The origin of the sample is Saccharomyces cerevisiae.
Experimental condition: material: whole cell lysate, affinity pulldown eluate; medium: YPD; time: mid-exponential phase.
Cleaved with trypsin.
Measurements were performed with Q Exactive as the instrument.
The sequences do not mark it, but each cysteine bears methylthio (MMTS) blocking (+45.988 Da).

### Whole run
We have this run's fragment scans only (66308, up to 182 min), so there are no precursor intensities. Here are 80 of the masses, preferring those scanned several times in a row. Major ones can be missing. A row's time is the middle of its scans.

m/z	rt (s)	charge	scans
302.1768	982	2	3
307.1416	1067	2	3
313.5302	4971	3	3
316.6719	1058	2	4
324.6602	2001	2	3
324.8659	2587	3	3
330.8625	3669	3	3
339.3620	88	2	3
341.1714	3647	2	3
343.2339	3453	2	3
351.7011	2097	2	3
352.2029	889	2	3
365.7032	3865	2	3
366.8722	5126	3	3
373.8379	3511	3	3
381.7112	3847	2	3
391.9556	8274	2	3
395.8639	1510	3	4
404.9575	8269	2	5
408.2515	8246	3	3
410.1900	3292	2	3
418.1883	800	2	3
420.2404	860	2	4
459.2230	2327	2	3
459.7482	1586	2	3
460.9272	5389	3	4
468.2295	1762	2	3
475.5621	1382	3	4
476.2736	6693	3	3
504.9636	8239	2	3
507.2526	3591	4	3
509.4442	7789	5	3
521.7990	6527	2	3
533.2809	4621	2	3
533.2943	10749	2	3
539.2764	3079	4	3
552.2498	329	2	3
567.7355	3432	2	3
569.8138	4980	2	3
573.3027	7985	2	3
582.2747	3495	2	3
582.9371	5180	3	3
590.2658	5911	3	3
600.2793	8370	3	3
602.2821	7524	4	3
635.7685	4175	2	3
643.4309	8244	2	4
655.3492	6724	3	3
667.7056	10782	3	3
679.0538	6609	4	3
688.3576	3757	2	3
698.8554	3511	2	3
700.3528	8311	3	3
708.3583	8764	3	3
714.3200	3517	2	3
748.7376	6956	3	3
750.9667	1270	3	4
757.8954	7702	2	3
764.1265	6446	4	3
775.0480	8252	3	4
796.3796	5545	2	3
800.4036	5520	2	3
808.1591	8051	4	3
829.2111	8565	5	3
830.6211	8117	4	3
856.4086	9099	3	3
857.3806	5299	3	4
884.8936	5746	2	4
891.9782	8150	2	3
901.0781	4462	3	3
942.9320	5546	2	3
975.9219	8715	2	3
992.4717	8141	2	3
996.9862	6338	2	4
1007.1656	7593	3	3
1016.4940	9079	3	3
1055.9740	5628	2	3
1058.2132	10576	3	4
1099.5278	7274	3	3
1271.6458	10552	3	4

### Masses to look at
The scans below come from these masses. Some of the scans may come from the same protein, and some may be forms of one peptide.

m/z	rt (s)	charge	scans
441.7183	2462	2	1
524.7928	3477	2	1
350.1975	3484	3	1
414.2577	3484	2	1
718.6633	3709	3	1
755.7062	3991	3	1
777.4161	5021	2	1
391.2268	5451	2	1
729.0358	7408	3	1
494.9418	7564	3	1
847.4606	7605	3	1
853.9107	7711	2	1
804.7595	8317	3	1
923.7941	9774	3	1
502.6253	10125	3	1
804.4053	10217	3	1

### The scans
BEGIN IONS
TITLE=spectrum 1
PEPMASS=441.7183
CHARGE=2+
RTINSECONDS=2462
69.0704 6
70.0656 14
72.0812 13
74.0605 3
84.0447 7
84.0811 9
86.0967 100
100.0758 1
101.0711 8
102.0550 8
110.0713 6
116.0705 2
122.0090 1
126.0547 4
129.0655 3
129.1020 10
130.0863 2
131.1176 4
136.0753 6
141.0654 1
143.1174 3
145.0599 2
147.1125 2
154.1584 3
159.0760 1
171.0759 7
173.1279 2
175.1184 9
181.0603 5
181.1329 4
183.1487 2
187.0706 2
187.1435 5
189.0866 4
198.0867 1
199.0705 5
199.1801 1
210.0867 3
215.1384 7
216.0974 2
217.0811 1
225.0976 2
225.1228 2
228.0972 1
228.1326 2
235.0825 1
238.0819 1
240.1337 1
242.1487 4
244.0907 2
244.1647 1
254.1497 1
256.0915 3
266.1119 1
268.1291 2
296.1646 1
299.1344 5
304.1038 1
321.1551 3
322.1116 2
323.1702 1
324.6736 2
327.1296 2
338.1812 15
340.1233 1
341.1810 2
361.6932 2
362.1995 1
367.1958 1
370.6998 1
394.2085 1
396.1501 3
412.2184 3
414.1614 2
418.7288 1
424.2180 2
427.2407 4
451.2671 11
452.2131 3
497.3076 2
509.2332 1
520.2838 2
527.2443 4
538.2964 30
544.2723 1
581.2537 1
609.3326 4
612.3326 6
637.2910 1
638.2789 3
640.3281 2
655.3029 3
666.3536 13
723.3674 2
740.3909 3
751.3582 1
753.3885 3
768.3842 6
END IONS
Match: ESGASLYR 0.99
From: Arrestin-related trafficking adapter 3 (ALY2, P47029)
Assigned peaks:
Imm-E-H2O	84.0447
Imm-L/I	86.0967
int. GA-CO	101.0711
a1	102.0550
int. GA	129.0655
Imm-Y	136.0753
int. AS-H2O	141.0654
int. SG	145.0599
int. AS	159.0760
y1	175.1184
a2	189.0866
int. SGA-H2O	198.0867
b2-H2O	199.0705
int. SGA	216.0974
b2	217.0811
b3-H2O	256.0915
y5-H2O++	296.1646
y2-NH3	321.1551
y6-H2O++	324.6736
b4-H2O	327.1296
y2	338.1812
b5-H2O	414.1614
y3	451.2671
y4-H2O	520.2838
b6-H2O	527.2443
y4	538.2964
y5	609.3326
y6	666.3536
y7	753.3885

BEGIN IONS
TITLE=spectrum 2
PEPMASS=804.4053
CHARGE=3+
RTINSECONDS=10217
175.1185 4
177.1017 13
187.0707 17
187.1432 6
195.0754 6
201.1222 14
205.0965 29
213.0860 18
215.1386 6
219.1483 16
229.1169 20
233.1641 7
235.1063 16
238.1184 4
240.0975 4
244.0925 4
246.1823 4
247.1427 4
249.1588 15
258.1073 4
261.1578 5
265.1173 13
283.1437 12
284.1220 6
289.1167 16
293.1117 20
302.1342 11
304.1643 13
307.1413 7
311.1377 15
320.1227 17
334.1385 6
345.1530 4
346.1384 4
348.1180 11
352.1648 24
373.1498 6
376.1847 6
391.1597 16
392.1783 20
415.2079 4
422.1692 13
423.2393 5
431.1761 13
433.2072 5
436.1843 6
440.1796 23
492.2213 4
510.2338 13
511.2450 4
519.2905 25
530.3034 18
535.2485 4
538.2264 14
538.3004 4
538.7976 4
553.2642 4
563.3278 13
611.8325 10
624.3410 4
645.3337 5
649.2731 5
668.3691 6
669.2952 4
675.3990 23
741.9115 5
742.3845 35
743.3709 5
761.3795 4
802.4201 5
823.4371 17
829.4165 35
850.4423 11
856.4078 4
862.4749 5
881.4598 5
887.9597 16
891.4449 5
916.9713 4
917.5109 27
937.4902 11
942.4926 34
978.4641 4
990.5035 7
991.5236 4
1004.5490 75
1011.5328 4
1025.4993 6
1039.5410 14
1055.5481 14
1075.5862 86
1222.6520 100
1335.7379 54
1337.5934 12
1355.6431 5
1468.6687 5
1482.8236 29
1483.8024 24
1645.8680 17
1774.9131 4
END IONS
Match: ADFGFVEYFLFASIERPGAFK 0.99
From: Arrestin-related trafficking adapter 3 (ALY2, P47029)
Assigned peaks:
int. FG-CO	177.1017
b2	187.0707
int. SI	201.1222
int. FG	205.0965
int. FV-CO	219.1483
int. VE	229.1169
int. FL-CO	233.1641
int. FV	247.1427
int. FL	261.1578
int. EY-CO	265.1173
int. YF-CO	283.1437
int. EY	293.1117
int. GFV	304.1643
int. YF	311.1377
int. DFG	320.1227
b3	334.1385
int. FGF	352.1648
b4-H2O	373.1498
int. FVE	376.1847
b4	391.1597
int. VEY	392.1783
int. EYF-H2O	422.1692
int. GFVE	433.2072
int. EYF	440.1796
a5	510.2338
y5	519.2905
b5	538.2264
y10++	538.3004
y10++ isotope	538.7976
int. EYFL	553.2642
y11++	611.8325
y12++	668.3691
y6	675.3990
y13++	741.9115
y19+++	742.3845
y14++	823.4371
y15++	887.9597
y8	917.5109
y16++	937.4902
y9	1004.5490
y18++	1039.5410
y10	1075.5862
y11	1222.6520
y12	1335.7379
y14	1645.8680
y15	1774.9131

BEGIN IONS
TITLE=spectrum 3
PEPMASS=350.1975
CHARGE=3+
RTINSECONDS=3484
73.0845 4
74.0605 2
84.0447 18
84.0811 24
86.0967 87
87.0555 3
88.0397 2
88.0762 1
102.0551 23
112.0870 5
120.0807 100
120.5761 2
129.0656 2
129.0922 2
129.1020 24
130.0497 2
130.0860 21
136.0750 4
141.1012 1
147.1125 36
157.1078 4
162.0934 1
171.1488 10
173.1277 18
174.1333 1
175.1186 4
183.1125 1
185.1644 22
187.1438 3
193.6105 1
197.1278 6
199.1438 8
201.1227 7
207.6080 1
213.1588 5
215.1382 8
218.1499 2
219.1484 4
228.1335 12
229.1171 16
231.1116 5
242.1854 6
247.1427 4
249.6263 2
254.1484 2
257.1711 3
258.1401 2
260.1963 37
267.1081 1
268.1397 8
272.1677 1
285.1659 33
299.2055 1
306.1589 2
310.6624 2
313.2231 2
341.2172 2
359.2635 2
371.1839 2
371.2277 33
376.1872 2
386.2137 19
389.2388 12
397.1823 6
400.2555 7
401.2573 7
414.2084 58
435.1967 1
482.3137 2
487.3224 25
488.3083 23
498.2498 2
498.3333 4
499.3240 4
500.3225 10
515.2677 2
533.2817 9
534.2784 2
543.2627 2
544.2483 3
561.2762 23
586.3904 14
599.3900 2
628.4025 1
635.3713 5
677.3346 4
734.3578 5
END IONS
Match: RQEFVEIK 0.99
From: Arrestin-related trafficking adapter 3 (ALY2, P47029)
Assigned peaks:
y1++	74.0605
Imm-E-H2O	84.0447
Imm-K-NH3	84.0811
Imm-L/I	86.0967
Imm-E	102.0551
Imm-R-NH3	112.0870
Imm-F	120.0807
y1-H2O	129.1020
y1-NH3	130.0860
y1	147.1125
int. VE-CO	201.1227
b3++	207.6080
int. FV-CO	219.1484
int. VE	229.1171
y2-H2O	242.1854
int. FV	247.1427
a2	257.1711
y2	260.1963
b2-NH3	268.1397
b2	285.1659
y3-H2O	371.2277
int. EFV	376.1872
a3	386.2137
y3	389.2388
b3-NH3	397.1823
b3	414.2084
y4	488.3083
a4	533.2817
b4-H2O	543.2627
b4-NH3	544.2483
b4	561.2762
y5	635.3713

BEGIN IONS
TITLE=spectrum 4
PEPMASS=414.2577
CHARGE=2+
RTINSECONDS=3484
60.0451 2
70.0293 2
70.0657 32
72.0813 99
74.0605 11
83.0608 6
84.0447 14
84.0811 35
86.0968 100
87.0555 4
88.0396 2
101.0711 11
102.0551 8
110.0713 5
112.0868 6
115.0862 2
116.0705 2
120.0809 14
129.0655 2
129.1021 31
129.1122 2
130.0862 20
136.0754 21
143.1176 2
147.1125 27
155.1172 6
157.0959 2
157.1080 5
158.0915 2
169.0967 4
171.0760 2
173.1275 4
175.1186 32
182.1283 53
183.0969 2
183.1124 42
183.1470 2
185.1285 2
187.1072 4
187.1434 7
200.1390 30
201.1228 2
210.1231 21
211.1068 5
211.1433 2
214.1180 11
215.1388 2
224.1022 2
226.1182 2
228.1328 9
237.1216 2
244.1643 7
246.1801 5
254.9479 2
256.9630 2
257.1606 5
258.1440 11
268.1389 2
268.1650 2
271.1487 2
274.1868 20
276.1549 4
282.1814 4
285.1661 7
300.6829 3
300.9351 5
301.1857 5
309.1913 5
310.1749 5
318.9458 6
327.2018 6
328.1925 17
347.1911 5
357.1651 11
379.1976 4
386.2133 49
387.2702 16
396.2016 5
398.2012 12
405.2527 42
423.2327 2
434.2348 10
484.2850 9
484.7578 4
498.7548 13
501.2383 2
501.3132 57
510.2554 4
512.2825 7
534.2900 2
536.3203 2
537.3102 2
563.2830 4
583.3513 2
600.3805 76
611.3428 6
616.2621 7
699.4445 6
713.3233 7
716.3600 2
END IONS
Match: QVVNIVR 0.99
From: Arrestin-related trafficking adapter 3 (ALY2, P47029)
Assigned peaks:
Imm-V	72.0813
Imm-Q-NH3	84.0447
Imm-L/I	86.0968
Imm-N	87.0555
a1	101.0711
Imm-R-NH3	112.0868
Imm-R	129.1122
y1-H2O	157.1080
y1-NH3	158.0915
y1	175.1186
a2	200.1390
b2-H2O	210.1231
b2-NH3	211.1068
int. VN	214.1180
b2	228.1328
y2-NH3	257.1606
y2	274.1868
b3-H2O	309.1913
b3-NH3	310.1749
b3	327.2018
y3	387.2702
parent-H2O++	405.2527
b4-H2O	423.2327
y4-NH3	484.2850
y4	501.3132
b5-H2O	536.3203
y5-NH3	583.3513
y5	600.3805
y6	699.4445

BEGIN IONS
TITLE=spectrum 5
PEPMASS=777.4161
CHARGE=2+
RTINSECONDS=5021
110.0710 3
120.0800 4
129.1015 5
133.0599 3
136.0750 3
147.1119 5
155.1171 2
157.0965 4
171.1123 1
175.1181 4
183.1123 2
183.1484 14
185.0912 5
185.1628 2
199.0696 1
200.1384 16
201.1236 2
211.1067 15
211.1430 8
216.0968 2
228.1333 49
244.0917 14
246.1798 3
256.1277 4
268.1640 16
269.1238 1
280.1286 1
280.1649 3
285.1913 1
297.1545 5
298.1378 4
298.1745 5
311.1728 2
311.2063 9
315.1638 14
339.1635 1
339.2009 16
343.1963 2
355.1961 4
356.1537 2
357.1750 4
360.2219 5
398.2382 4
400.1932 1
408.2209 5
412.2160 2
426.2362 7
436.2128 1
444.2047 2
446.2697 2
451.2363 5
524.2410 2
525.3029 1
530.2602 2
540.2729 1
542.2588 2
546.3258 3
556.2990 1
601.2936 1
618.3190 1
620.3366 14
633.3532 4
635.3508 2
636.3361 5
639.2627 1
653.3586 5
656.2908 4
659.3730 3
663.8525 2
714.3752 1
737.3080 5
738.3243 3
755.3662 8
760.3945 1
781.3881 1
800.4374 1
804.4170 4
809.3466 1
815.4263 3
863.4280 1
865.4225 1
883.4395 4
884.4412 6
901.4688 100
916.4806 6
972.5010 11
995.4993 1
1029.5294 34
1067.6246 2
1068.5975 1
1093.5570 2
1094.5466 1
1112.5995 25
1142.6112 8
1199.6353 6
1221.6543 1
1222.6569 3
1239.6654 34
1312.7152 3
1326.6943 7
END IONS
Match: NLSPLGAPGNSSVNVK 0.99
From: Arrestin-related trafficking adapter 3 (ALY2, P47029)
Assigned peaks:
y1-H2O	129.1015
y1	147.1119
int. SP-CO	157.0965
int. LG	171.1123
int. LS-H2O	183.1123
int. PL-CO	183.1484
int. SP	185.0912
a2	200.1384
int. LS	201.1236
b2-NH3	211.1067
int. PL	211.1430
b2	228.1333
y2	246.1798
int. PLG	268.1640
int. PGN	269.1238
int. LSP-H2O	280.1649
b3-H2O	297.1545
b3-NH3	298.1378
int. LSP	298.1745
b3	315.1638
int. PLGA	339.2009
y3-NH3	343.1963
int. SPLG	355.1961
int. PGNS	356.1537
y3	360.2219
b4	412.2160
y9++	451.2363
b5	525.3029
y5	546.3258
y13++	620.3366
y6	633.3532
b7-H2O	635.3508
b7-NH3	636.3361
b7	653.3586
y14++	663.8525
y8	804.4170
y9-NH3	884.4412
y9	901.4688
y10	972.5010
y11	1029.5294
y12	1142.6112
y13-H2O	1221.6543
y13	1239.6654
y14	1326.6943

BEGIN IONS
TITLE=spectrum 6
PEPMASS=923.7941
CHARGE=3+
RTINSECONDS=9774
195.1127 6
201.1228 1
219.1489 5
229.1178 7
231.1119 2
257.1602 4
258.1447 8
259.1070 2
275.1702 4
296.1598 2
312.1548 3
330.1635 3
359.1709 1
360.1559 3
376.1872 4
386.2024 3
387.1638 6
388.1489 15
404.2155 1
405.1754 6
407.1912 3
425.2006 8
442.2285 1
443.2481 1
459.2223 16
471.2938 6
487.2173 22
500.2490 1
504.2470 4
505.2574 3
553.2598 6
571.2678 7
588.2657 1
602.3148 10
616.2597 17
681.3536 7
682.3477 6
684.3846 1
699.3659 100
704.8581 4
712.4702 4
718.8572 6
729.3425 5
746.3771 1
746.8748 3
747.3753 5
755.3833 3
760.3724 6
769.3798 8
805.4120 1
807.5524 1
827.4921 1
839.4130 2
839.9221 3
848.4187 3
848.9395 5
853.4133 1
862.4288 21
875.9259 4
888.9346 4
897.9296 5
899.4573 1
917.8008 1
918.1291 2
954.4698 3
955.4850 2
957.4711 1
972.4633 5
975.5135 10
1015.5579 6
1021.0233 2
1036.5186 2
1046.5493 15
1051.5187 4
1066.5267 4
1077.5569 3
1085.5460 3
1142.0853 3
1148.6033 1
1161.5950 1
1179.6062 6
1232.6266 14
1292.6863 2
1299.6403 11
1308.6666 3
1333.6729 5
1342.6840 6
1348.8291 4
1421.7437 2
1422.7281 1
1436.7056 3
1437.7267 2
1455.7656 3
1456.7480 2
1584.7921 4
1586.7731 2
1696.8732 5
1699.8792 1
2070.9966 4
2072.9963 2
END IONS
Match: [Gln->pyro-Glu]-QEFVEIKDIVDHTWALYPPTEQK 0.99
From: Arrestin-related trafficking adapter 3 (ALY2, P47029)
Assigned peaks:
int. PP	195.1127
int. VE-CO	201.1228
int. VE	229.1178
y2-H2O	257.1602
y2-NH3	258.1447
y2	275.1702
int. PPT	296.1598
int. TWA	359.1709
a3	360.1559
int. EFV	376.1872
y3-H2O	386.2024
b3	388.1489
y3	404.2155
int. PPTE	425.2006
a4	459.2223
b4	487.2173
y4	505.2574
int. PPTEQ	553.2598
a5	588.2657
y5	602.3148
b5	616.2597
y6-H2O	681.3536
y6	699.3659
b12++	718.8572
b6	729.3425
b13-H2O++	760.3724
b13++	769.3798
b14-H2O++	853.4133
y7	862.4288
b15-H2O++	888.9346
b15++	897.9296
y15++	899.4573
parent-H2O+++	917.8008
parent-NH3+++	918.1291
b16++	954.4698
b8	972.4633
y8	975.5135
y17++	1021.0233
y9	1046.5493
y18++	1077.5569
b9	1085.5460
y19++	1142.0853
y10	1232.6266
b11	1299.6403
y11	1333.6729
b12	1436.7056
b17	2070.9966

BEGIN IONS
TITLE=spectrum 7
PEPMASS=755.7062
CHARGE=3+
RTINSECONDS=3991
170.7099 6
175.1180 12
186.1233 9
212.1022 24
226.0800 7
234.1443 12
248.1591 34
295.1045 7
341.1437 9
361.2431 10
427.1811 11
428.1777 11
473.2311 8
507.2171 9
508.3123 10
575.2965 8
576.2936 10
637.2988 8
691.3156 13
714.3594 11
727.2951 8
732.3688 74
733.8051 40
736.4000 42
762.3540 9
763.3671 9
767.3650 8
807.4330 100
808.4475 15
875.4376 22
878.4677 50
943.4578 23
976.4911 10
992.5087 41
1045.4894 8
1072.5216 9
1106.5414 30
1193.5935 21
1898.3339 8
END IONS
Match: KKMDASAPNESNNAANNFLTK 0.90
From: Arrestin-related trafficking adapter 3 (ALY2, P47029)
Assigned peaks:
int. PN	212.1022
y2	248.1591
int. PNE	341.1437
y3	361.2431
int. PNES	428.1777
y4	508.3123
b12++	637.2988
b7-H2O	714.3594
b7	732.3688
y6	736.4000
y14++	767.3650
y7	807.4330
y8	878.4677
b9	943.4578
y9	992.5087
b10	1072.5216
y10	1106.5414
y11	1193.5935

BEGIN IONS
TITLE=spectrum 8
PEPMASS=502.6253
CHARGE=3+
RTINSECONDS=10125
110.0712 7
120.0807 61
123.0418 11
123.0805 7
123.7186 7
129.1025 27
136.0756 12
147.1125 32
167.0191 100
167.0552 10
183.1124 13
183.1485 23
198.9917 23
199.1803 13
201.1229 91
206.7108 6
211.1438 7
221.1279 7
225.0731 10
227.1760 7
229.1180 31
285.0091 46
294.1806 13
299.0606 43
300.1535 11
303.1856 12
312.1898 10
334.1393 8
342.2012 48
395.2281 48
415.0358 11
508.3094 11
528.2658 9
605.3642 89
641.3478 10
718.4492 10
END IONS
Match: DIILDAFLPITFK 0.99
From: Arrestin-related trafficking adapter 3 (ALY2, P47029)
Assigned peaks:
Imm-F	120.0807
y1-H2O	129.1025
y1	147.1125
int. LP-CO	183.1485
int. II-CO	199.1803
a2	201.1229
int. LP	211.1438
int. II	227.1760
b2	229.1180
y2	294.1806
int. LDA	300.1535
y5++	303.1856
int. PIT	312.1898
int. DAF	334.1393
b3	342.2012
y3	395.2281
y4	508.3094
y5	605.3642
b6	641.3478
y6	718.4492

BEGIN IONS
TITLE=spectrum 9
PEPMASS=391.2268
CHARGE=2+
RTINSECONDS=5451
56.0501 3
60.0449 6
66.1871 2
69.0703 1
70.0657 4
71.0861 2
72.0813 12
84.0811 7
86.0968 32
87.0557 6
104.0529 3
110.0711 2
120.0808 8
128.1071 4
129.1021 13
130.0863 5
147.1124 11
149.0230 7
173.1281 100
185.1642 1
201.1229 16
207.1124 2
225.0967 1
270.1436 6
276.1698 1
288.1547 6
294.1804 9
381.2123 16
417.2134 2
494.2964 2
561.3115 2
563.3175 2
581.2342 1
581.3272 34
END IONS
Match: SISLSFK 0.99
From: Arrestin-related trafficking adapter 3 (ALY2, P47029)
Assigned peaks:
a1	60.0449
Imm-K-NH3	84.0811
Imm-L/I	86.0968
Imm-F	120.0808
y1-H2O	129.1021
y1-NH3	130.0863
y1	147.1124
a2	173.1281
b2	201.1229
b3-H2O	270.1436
y2-H2O	276.1698
b3	288.1547
y2	294.1804
y3	381.2123
y4	494.2964
y5-H2O	563.3175
y5	581.3272

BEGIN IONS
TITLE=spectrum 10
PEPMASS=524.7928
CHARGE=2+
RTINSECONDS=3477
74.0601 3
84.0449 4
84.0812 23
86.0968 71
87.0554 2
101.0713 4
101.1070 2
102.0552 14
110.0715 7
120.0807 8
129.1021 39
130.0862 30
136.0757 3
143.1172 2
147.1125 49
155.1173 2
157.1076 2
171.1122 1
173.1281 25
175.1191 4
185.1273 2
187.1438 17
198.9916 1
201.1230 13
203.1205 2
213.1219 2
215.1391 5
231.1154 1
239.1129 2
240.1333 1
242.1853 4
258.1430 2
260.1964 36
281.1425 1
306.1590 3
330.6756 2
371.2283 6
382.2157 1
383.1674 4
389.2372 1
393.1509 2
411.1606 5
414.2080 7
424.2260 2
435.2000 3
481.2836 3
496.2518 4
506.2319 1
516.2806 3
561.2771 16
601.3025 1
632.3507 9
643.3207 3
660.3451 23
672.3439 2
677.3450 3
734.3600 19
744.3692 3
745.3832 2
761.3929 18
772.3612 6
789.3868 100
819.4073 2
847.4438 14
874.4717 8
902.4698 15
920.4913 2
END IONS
The same neutral mass as scan 3, in a different charge state and at about the same time. The peaks in common include scan 3's b3, b4, y1, y2 and y3.
Match: RQEFVEIK 0.99
From: Arrestin-related trafficking adapter 3 (ALY2, P47029)
Assigned peaks:
Imm-E-H2O	84.0449
Imm-K-NH3	84.0812
Imm-L/I	86.0968
Imm-Q	101.0713
Imm-K	101.1070
Imm-E	102.0552
Imm-F	120.0807
y1-H2O	129.1021
y1-NH3	130.0862
y1	147.1125
y2-H2O	242.1853
y2	260.1964
b4++	281.1425
b5++	330.6756
y3-H2O	371.2283
y3	389.2372
b3	414.2080
parent-NH3++	516.2806
b4	561.2771
a5	632.3507
b5-NH3	643.3207
b5	660.3451
a6	761.3929
b6-NH3	772.3612
b6	789.3868
y7-H2O	874.4717
b7	902.4698

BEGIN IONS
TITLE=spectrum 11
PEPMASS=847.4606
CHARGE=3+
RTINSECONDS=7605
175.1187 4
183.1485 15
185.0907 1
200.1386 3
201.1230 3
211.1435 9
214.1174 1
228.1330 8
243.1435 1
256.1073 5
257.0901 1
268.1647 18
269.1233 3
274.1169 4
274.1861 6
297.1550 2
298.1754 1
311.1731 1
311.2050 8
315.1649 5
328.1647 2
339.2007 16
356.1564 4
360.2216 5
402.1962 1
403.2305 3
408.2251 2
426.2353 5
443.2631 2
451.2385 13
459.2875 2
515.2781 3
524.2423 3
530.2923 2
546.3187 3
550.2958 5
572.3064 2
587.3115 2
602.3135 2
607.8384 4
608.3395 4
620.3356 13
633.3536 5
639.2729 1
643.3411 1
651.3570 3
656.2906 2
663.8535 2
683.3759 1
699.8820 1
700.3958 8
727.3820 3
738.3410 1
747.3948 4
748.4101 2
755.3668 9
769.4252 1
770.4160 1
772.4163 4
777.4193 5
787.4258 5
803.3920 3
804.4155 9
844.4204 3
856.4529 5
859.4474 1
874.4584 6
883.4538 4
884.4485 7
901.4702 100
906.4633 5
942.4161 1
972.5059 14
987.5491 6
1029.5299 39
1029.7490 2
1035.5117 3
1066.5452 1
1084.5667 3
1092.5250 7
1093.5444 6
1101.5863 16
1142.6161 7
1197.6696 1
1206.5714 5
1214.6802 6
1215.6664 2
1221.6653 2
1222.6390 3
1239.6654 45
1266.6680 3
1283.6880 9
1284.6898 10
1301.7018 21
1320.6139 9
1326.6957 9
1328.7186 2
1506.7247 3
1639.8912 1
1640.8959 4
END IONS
Against scan 5, this peptide measures about 986.54 Da heavier. Shared peaks include that scan's y9++, y10, y11, y12, y13, y13++, y14 and y14++. Shifted by that mass: scan 5's b2 to 1214.6802 (b12 here), b3 to 1301.7018 (b13 here), b7 to 1639.8912 (b17 here).
Match: KNSISGLSSLNLSPLGAPGNSSVNVK 0.99
From: Arrestin-related trafficking adapter 3 (ALY2, P47029)
Assigned peaks:
int. PL-CO	183.1485
int. SP	185.0907
int. LN-CO	200.1386
int. SI	201.1230
int. PL	211.1435
int. VN	214.1174
int. LN	228.1330
b2	243.1435
int. PLG	268.1647
int. PGN	269.1233
int. NSI-H2O	297.1550
int. LSP	298.1754
int. NSI	315.1649
int. PLGA	339.2007
int. PGNS	356.1564
y3	360.2216
int. NSIS	402.1962
b4-NH3	426.2353
b4	443.2631
y9++	451.2385
y4	459.2875
b5	530.2923
y5	546.3187
b6	587.3115
b12++	607.8384
b12++ isotope	608.3395
y13++	620.3356
y6	633.3536
b13++	651.3570
y14++	663.8535
b7-NH3	683.3759
b14++	699.8820
b7	700.3958
y7	747.3948
b8-H2O	769.4252
y16++	777.4193
b8	787.4258
y8	804.4155
b9-H2O	856.4529
b9	874.4584
y9-H2O	883.4538
y9-NH3	884.4485
y9	901.4702
y10	972.5059
b10	987.5491
y11	1029.5299
b11-NH3	1084.5667
b11	1101.5863
y12	1142.6161
b12	1214.6802
y13-H2O	1221.6653
y13-NH3	1222.6390
y13	1239.6654
b13-H2O	1283.6880
b13-NH3	1284.6898
b13	1301.7018
y14	1326.6957
b17	1639.8912

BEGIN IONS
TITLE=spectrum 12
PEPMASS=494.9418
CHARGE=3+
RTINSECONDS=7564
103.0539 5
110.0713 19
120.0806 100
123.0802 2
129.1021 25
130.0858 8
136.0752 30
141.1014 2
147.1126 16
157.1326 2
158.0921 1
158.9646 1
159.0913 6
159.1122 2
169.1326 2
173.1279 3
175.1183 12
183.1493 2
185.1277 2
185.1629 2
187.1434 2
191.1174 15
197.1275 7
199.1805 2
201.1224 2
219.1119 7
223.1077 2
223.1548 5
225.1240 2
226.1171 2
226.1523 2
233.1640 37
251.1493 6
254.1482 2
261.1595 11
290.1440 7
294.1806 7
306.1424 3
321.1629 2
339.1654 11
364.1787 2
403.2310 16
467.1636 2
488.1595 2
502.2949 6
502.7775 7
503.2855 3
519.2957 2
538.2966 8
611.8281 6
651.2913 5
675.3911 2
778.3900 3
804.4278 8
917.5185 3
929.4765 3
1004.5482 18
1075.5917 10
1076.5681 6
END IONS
Against scan 2, the neutral mass is about 928.39 Da lighter. The peaks in common include scan 2's y5, y6, y8, y9, y10, y10++ and y11++.
Match: FLFASIERPGAFK 0.99
From: Arrestin-related trafficking adapter 3 (ALY2, P47029)
Assigned peaks:
Imm-F	120.0806
y1-H2O	129.1021
y1-NH3	130.0858
y1	147.1126
int. SI-CO	173.1279
int. FA-CO	191.1174
int. SI	201.1224
int. FA	219.1119
int. PGA	226.1171
a2	233.1640
b2	261.1595
y2	294.1806
int. FAS	306.1424
y9++	502.7775
y5	519.2957
y10++	538.2966
y11++	611.8281
y6	675.3911
y7	804.4278
y8	917.5185
y9	1004.5482
y10	1075.5917

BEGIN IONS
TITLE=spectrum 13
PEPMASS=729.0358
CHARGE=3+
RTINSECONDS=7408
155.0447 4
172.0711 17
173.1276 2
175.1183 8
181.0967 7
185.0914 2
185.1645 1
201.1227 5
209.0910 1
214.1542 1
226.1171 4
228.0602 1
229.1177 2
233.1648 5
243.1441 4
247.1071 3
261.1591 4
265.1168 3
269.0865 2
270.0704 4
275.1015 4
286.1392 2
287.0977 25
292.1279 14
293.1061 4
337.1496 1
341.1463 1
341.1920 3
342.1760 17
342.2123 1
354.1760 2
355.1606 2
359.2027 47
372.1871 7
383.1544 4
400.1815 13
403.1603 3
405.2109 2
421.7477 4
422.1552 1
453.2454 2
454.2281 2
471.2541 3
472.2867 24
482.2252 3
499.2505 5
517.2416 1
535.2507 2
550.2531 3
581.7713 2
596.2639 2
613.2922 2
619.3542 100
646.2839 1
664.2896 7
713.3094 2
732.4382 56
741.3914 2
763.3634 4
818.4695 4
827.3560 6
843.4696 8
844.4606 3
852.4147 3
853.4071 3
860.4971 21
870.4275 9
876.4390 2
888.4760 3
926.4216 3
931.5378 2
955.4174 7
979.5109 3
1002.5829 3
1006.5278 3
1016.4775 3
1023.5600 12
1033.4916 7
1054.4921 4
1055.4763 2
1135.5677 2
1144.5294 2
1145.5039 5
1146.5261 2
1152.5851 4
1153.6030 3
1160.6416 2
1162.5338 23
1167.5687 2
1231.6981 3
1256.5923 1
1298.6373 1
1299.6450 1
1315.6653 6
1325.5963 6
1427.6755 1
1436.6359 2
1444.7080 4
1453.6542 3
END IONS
Match: NGDLVNKEYEYQIFIPSR 0.99
From: Arrestin-related trafficking adapter 3 (ALY2, P47029)
Assigned peaks:
b2-NH3	155.0447
b2	172.0711
y1	175.1183
int. PS	185.0914
int. DL-CO	201.1227
int. DL	229.1177
int. IF-CO	233.1648
int. NK	243.1441
int. IF	261.1591
b3-H2O	269.0865
b3-NH3	270.0704
int. GDL	286.1392
b3	287.0977
int. YQ	292.1279
y3-H2O	341.1920
y3-NH3	342.1760
int. VNK	342.2123
y3	359.2027
a4	372.1871
b4-NH3	383.1544
b4	400.1815
int. YQI	405.2109
y7-H2O++	421.7477
int. EYE	422.1552
a5	471.2541
y4	472.2867
b5-NH3	482.2252
b5	499.2505
int. NKEY	535.2507
int. KEYE	550.2531
b10++	581.7713
b6-NH3	596.2639
b6	613.2922
y5	619.3542
y6	732.4382
b7	741.3914
y7-NH3	843.4696
b8-H2O	852.4147
b8-NH3	853.4071
y7	860.4971
b8	870.4275
y8-NH3	1006.5278
y8	1023.5600
b9	1033.4916
y9-NH3	1135.5677
b10-H2O	1144.5294
b10-NH3	1145.5039
b10	1162.5338
y10-NH3	1298.6373
y10-NH3 isotope	1299.6450
y10	1315.6653
b11	1325.5963
y11-NH3	1427.6755
b12-NH3	1436.6359
y11	1444.7080
b12	1453.6542

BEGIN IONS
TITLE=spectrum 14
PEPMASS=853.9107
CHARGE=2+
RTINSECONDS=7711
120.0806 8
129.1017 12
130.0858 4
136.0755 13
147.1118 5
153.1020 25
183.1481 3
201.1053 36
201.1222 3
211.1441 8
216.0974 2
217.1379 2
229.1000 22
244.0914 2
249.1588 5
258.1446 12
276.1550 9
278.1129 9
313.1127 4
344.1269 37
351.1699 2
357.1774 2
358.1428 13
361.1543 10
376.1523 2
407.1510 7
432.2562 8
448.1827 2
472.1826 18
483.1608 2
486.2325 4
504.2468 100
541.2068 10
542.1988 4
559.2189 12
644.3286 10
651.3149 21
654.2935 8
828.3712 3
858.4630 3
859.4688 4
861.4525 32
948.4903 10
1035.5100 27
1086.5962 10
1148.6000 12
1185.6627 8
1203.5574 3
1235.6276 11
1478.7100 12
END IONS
Match: PMDQSISSPLFPMEK 0.99
From: Arrestin-related trafficking adapter 3 (ALY2, P47029)
Assigned peaks:
Imm-F	120.0806
y1-H2O	129.1017
y1-NH3	130.0858
y1	147.1118
int. PL-CO	183.1481
a2	201.1053
int. SI	201.1222
int. PL	211.1441
int. QS	216.0974
b2	229.1000
int. DQ	244.0914
y2-H2O	258.1446
y2	276.1550
b3	344.1269
int. PME	358.1428
b4	472.1826
y4-H2O	486.2325
y4	504.2468
b5-H2O	541.2068
b5	559.2189
y5	651.3149
b6-H2O	654.2935
y7	861.4525
y8	948.4903
y9	1035.5100
y10	1148.6000
b11	1203.5574
y11	1235.6276
y13	1478.7100

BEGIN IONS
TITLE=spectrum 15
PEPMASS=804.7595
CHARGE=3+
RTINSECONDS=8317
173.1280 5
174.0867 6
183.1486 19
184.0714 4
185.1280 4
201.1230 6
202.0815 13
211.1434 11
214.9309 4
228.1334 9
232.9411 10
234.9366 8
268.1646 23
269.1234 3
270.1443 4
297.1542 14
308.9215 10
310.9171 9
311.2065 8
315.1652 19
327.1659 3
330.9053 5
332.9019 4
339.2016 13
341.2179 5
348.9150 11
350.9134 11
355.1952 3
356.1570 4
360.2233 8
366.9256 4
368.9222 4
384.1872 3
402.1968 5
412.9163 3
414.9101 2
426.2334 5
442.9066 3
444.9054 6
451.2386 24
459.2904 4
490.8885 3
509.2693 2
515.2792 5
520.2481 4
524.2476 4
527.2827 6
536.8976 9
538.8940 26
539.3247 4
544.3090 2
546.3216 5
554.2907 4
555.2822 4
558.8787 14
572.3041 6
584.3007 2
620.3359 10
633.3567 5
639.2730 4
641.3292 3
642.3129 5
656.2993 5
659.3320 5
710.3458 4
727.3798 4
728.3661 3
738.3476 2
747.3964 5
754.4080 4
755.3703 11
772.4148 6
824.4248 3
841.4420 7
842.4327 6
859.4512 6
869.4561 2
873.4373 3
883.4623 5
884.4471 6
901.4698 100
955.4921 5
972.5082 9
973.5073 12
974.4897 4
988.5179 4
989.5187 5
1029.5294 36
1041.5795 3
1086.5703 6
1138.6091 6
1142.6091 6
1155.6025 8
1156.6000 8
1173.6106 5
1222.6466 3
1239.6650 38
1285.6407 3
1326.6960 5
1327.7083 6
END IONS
Against scan 11, this peptide measures about 128.10 Da lighter. Recurring here: that scan's y9, y9++, y10, y11, y12, y13, y13++ and y14. Shifted by that mass: that scan's b4 to 315.1652 (b3 here), b5 to 402.1968 (b4 here), b7 to 572.3041 (b6 here), b8 to 659.3320 (b7 here), b10 to 859.4512 (b9 here).
Match: NSISGLSSLNLSPLGAPGNSSVNVK 0.98
From: Arrestin-related trafficking adapter 3 (ALY2, P47029)
Assigned peaks:
int. SI-CO	173.1280
a2	174.0867
int. PL-CO	183.1486
b2-H2O	184.0714
int. SI	201.1230
b2	202.0815
int. PL	211.1434
int. LN	228.1334
int. PLG	268.1646
int. PGN	269.1234
b3-H2O	297.1542
b3	315.1652
int. PLGA	339.2016
int. LNL	341.2179
int. SPLG	355.1952
int. PGNS	356.1570
y3	360.2233
b4-H2O	384.1872
b4	402.1968
y9++	451.2386
y4	459.2904
a6	544.3090
y5	546.3216
b6-H2O	554.2907
b6	572.3041
y13++	620.3359
y6	633.3567
b7-H2O	641.3292
b7-NH3	642.3129
b7	659.3320
y7	747.3964
b9-H2O	841.4420
b9	859.4512
y9-H2O	883.4623
y9-NH3	884.4471
y9	901.4698
y10	972.5082
y11	1029.5294
b11	1086.5703
y12	1142.6091
b12-H2O	1155.6025
b12-H2O isotope	1156.6000
b12	1173.6106
y13-NH3	1222.6466
y13	1239.6650
y14	1326.6960
y14 isotope	1327.7083

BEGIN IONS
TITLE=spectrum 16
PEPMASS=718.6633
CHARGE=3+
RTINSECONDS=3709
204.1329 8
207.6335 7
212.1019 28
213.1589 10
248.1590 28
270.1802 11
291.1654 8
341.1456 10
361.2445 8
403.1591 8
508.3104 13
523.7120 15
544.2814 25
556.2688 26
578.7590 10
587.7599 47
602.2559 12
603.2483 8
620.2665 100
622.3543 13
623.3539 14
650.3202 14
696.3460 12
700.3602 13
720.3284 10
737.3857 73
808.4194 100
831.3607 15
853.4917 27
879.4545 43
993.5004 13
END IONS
Against scan 7, this peptide measures about 111.13 Da lighter. The peaks in common include that scan's y2, y3 and y4.
Match: KM[Oxidation]DASAPNESNNAAN[Deamidated]NFLTK 0.95; else KM[Oxidation]DASAPNESNNAANN[Deamidated]FLTK 0.05
From: Arrestin-related trafficking adapter 3 (ALY2, P47029)
Assigned peaks (top candidate):
int. PN	212.1019
y2	248.1590
int. PNE	341.1456
y3	361.2445
y4	508.3104
b6-CH4SO	556.2688
b6-H2O	602.2559
b6-NH3	603.2483
b6	620.2665
y5	622.3543
y6	737.3857
y7	808.4194
b8	831.3607
y8	879.4545
y9	993.5004

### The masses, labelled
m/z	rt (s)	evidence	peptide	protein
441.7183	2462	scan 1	ESGASLYR	ALY2
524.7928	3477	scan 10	RQEFVEIK	ALY2
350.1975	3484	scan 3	RQEFVEIK	ALY2
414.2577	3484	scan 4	QVVNIVR	ALY2
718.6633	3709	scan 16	KM[Oxidation]DASAPNESNNAAN[Deamidated]NFLTK (site uncertain)	ALY2
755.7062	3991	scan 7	KKMDASAPNESNNAANNFLTK	ALY2
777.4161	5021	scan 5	NLSPLGAPGNSSVNVK	ALY2
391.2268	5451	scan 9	SISLSFK	ALY2
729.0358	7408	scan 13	NGDLVNKEYEYQIFIPSR	ALY2
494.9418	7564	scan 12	FLFASIERPGAFK	ALY2
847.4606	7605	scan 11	KNSISGLSSLNLSPLGAPGNSSVNVK	ALY2
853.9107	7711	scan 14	PMDQSISSPLFPMEK	ALY2
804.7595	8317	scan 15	NSISGLSSLNLSPLGAPGNSSVNVK	ALY2
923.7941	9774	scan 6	[Gln->pyro-Glu]-QEFVEIKDIVDHTWALYPPTEQK	ALY2
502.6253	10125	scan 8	DIILDAFLPITFK	ALY2
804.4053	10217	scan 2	ADFGFVEYFLFASIERPGAFK	ALY2

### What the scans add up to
- Scans 1, 2, 3, 4, 5, 6, 7, 8, 9, 10, 11, 12, 13, 14, 15 and 16: 15 peptides of Arrestin-related trafficking adapter 3 (ALY2, P47029). These scans cover residues 2-16, 77-83, 98-121, 124-152, 164-189, 308-328, 335-341, 374-386 and 458-475 of its 1046 residues.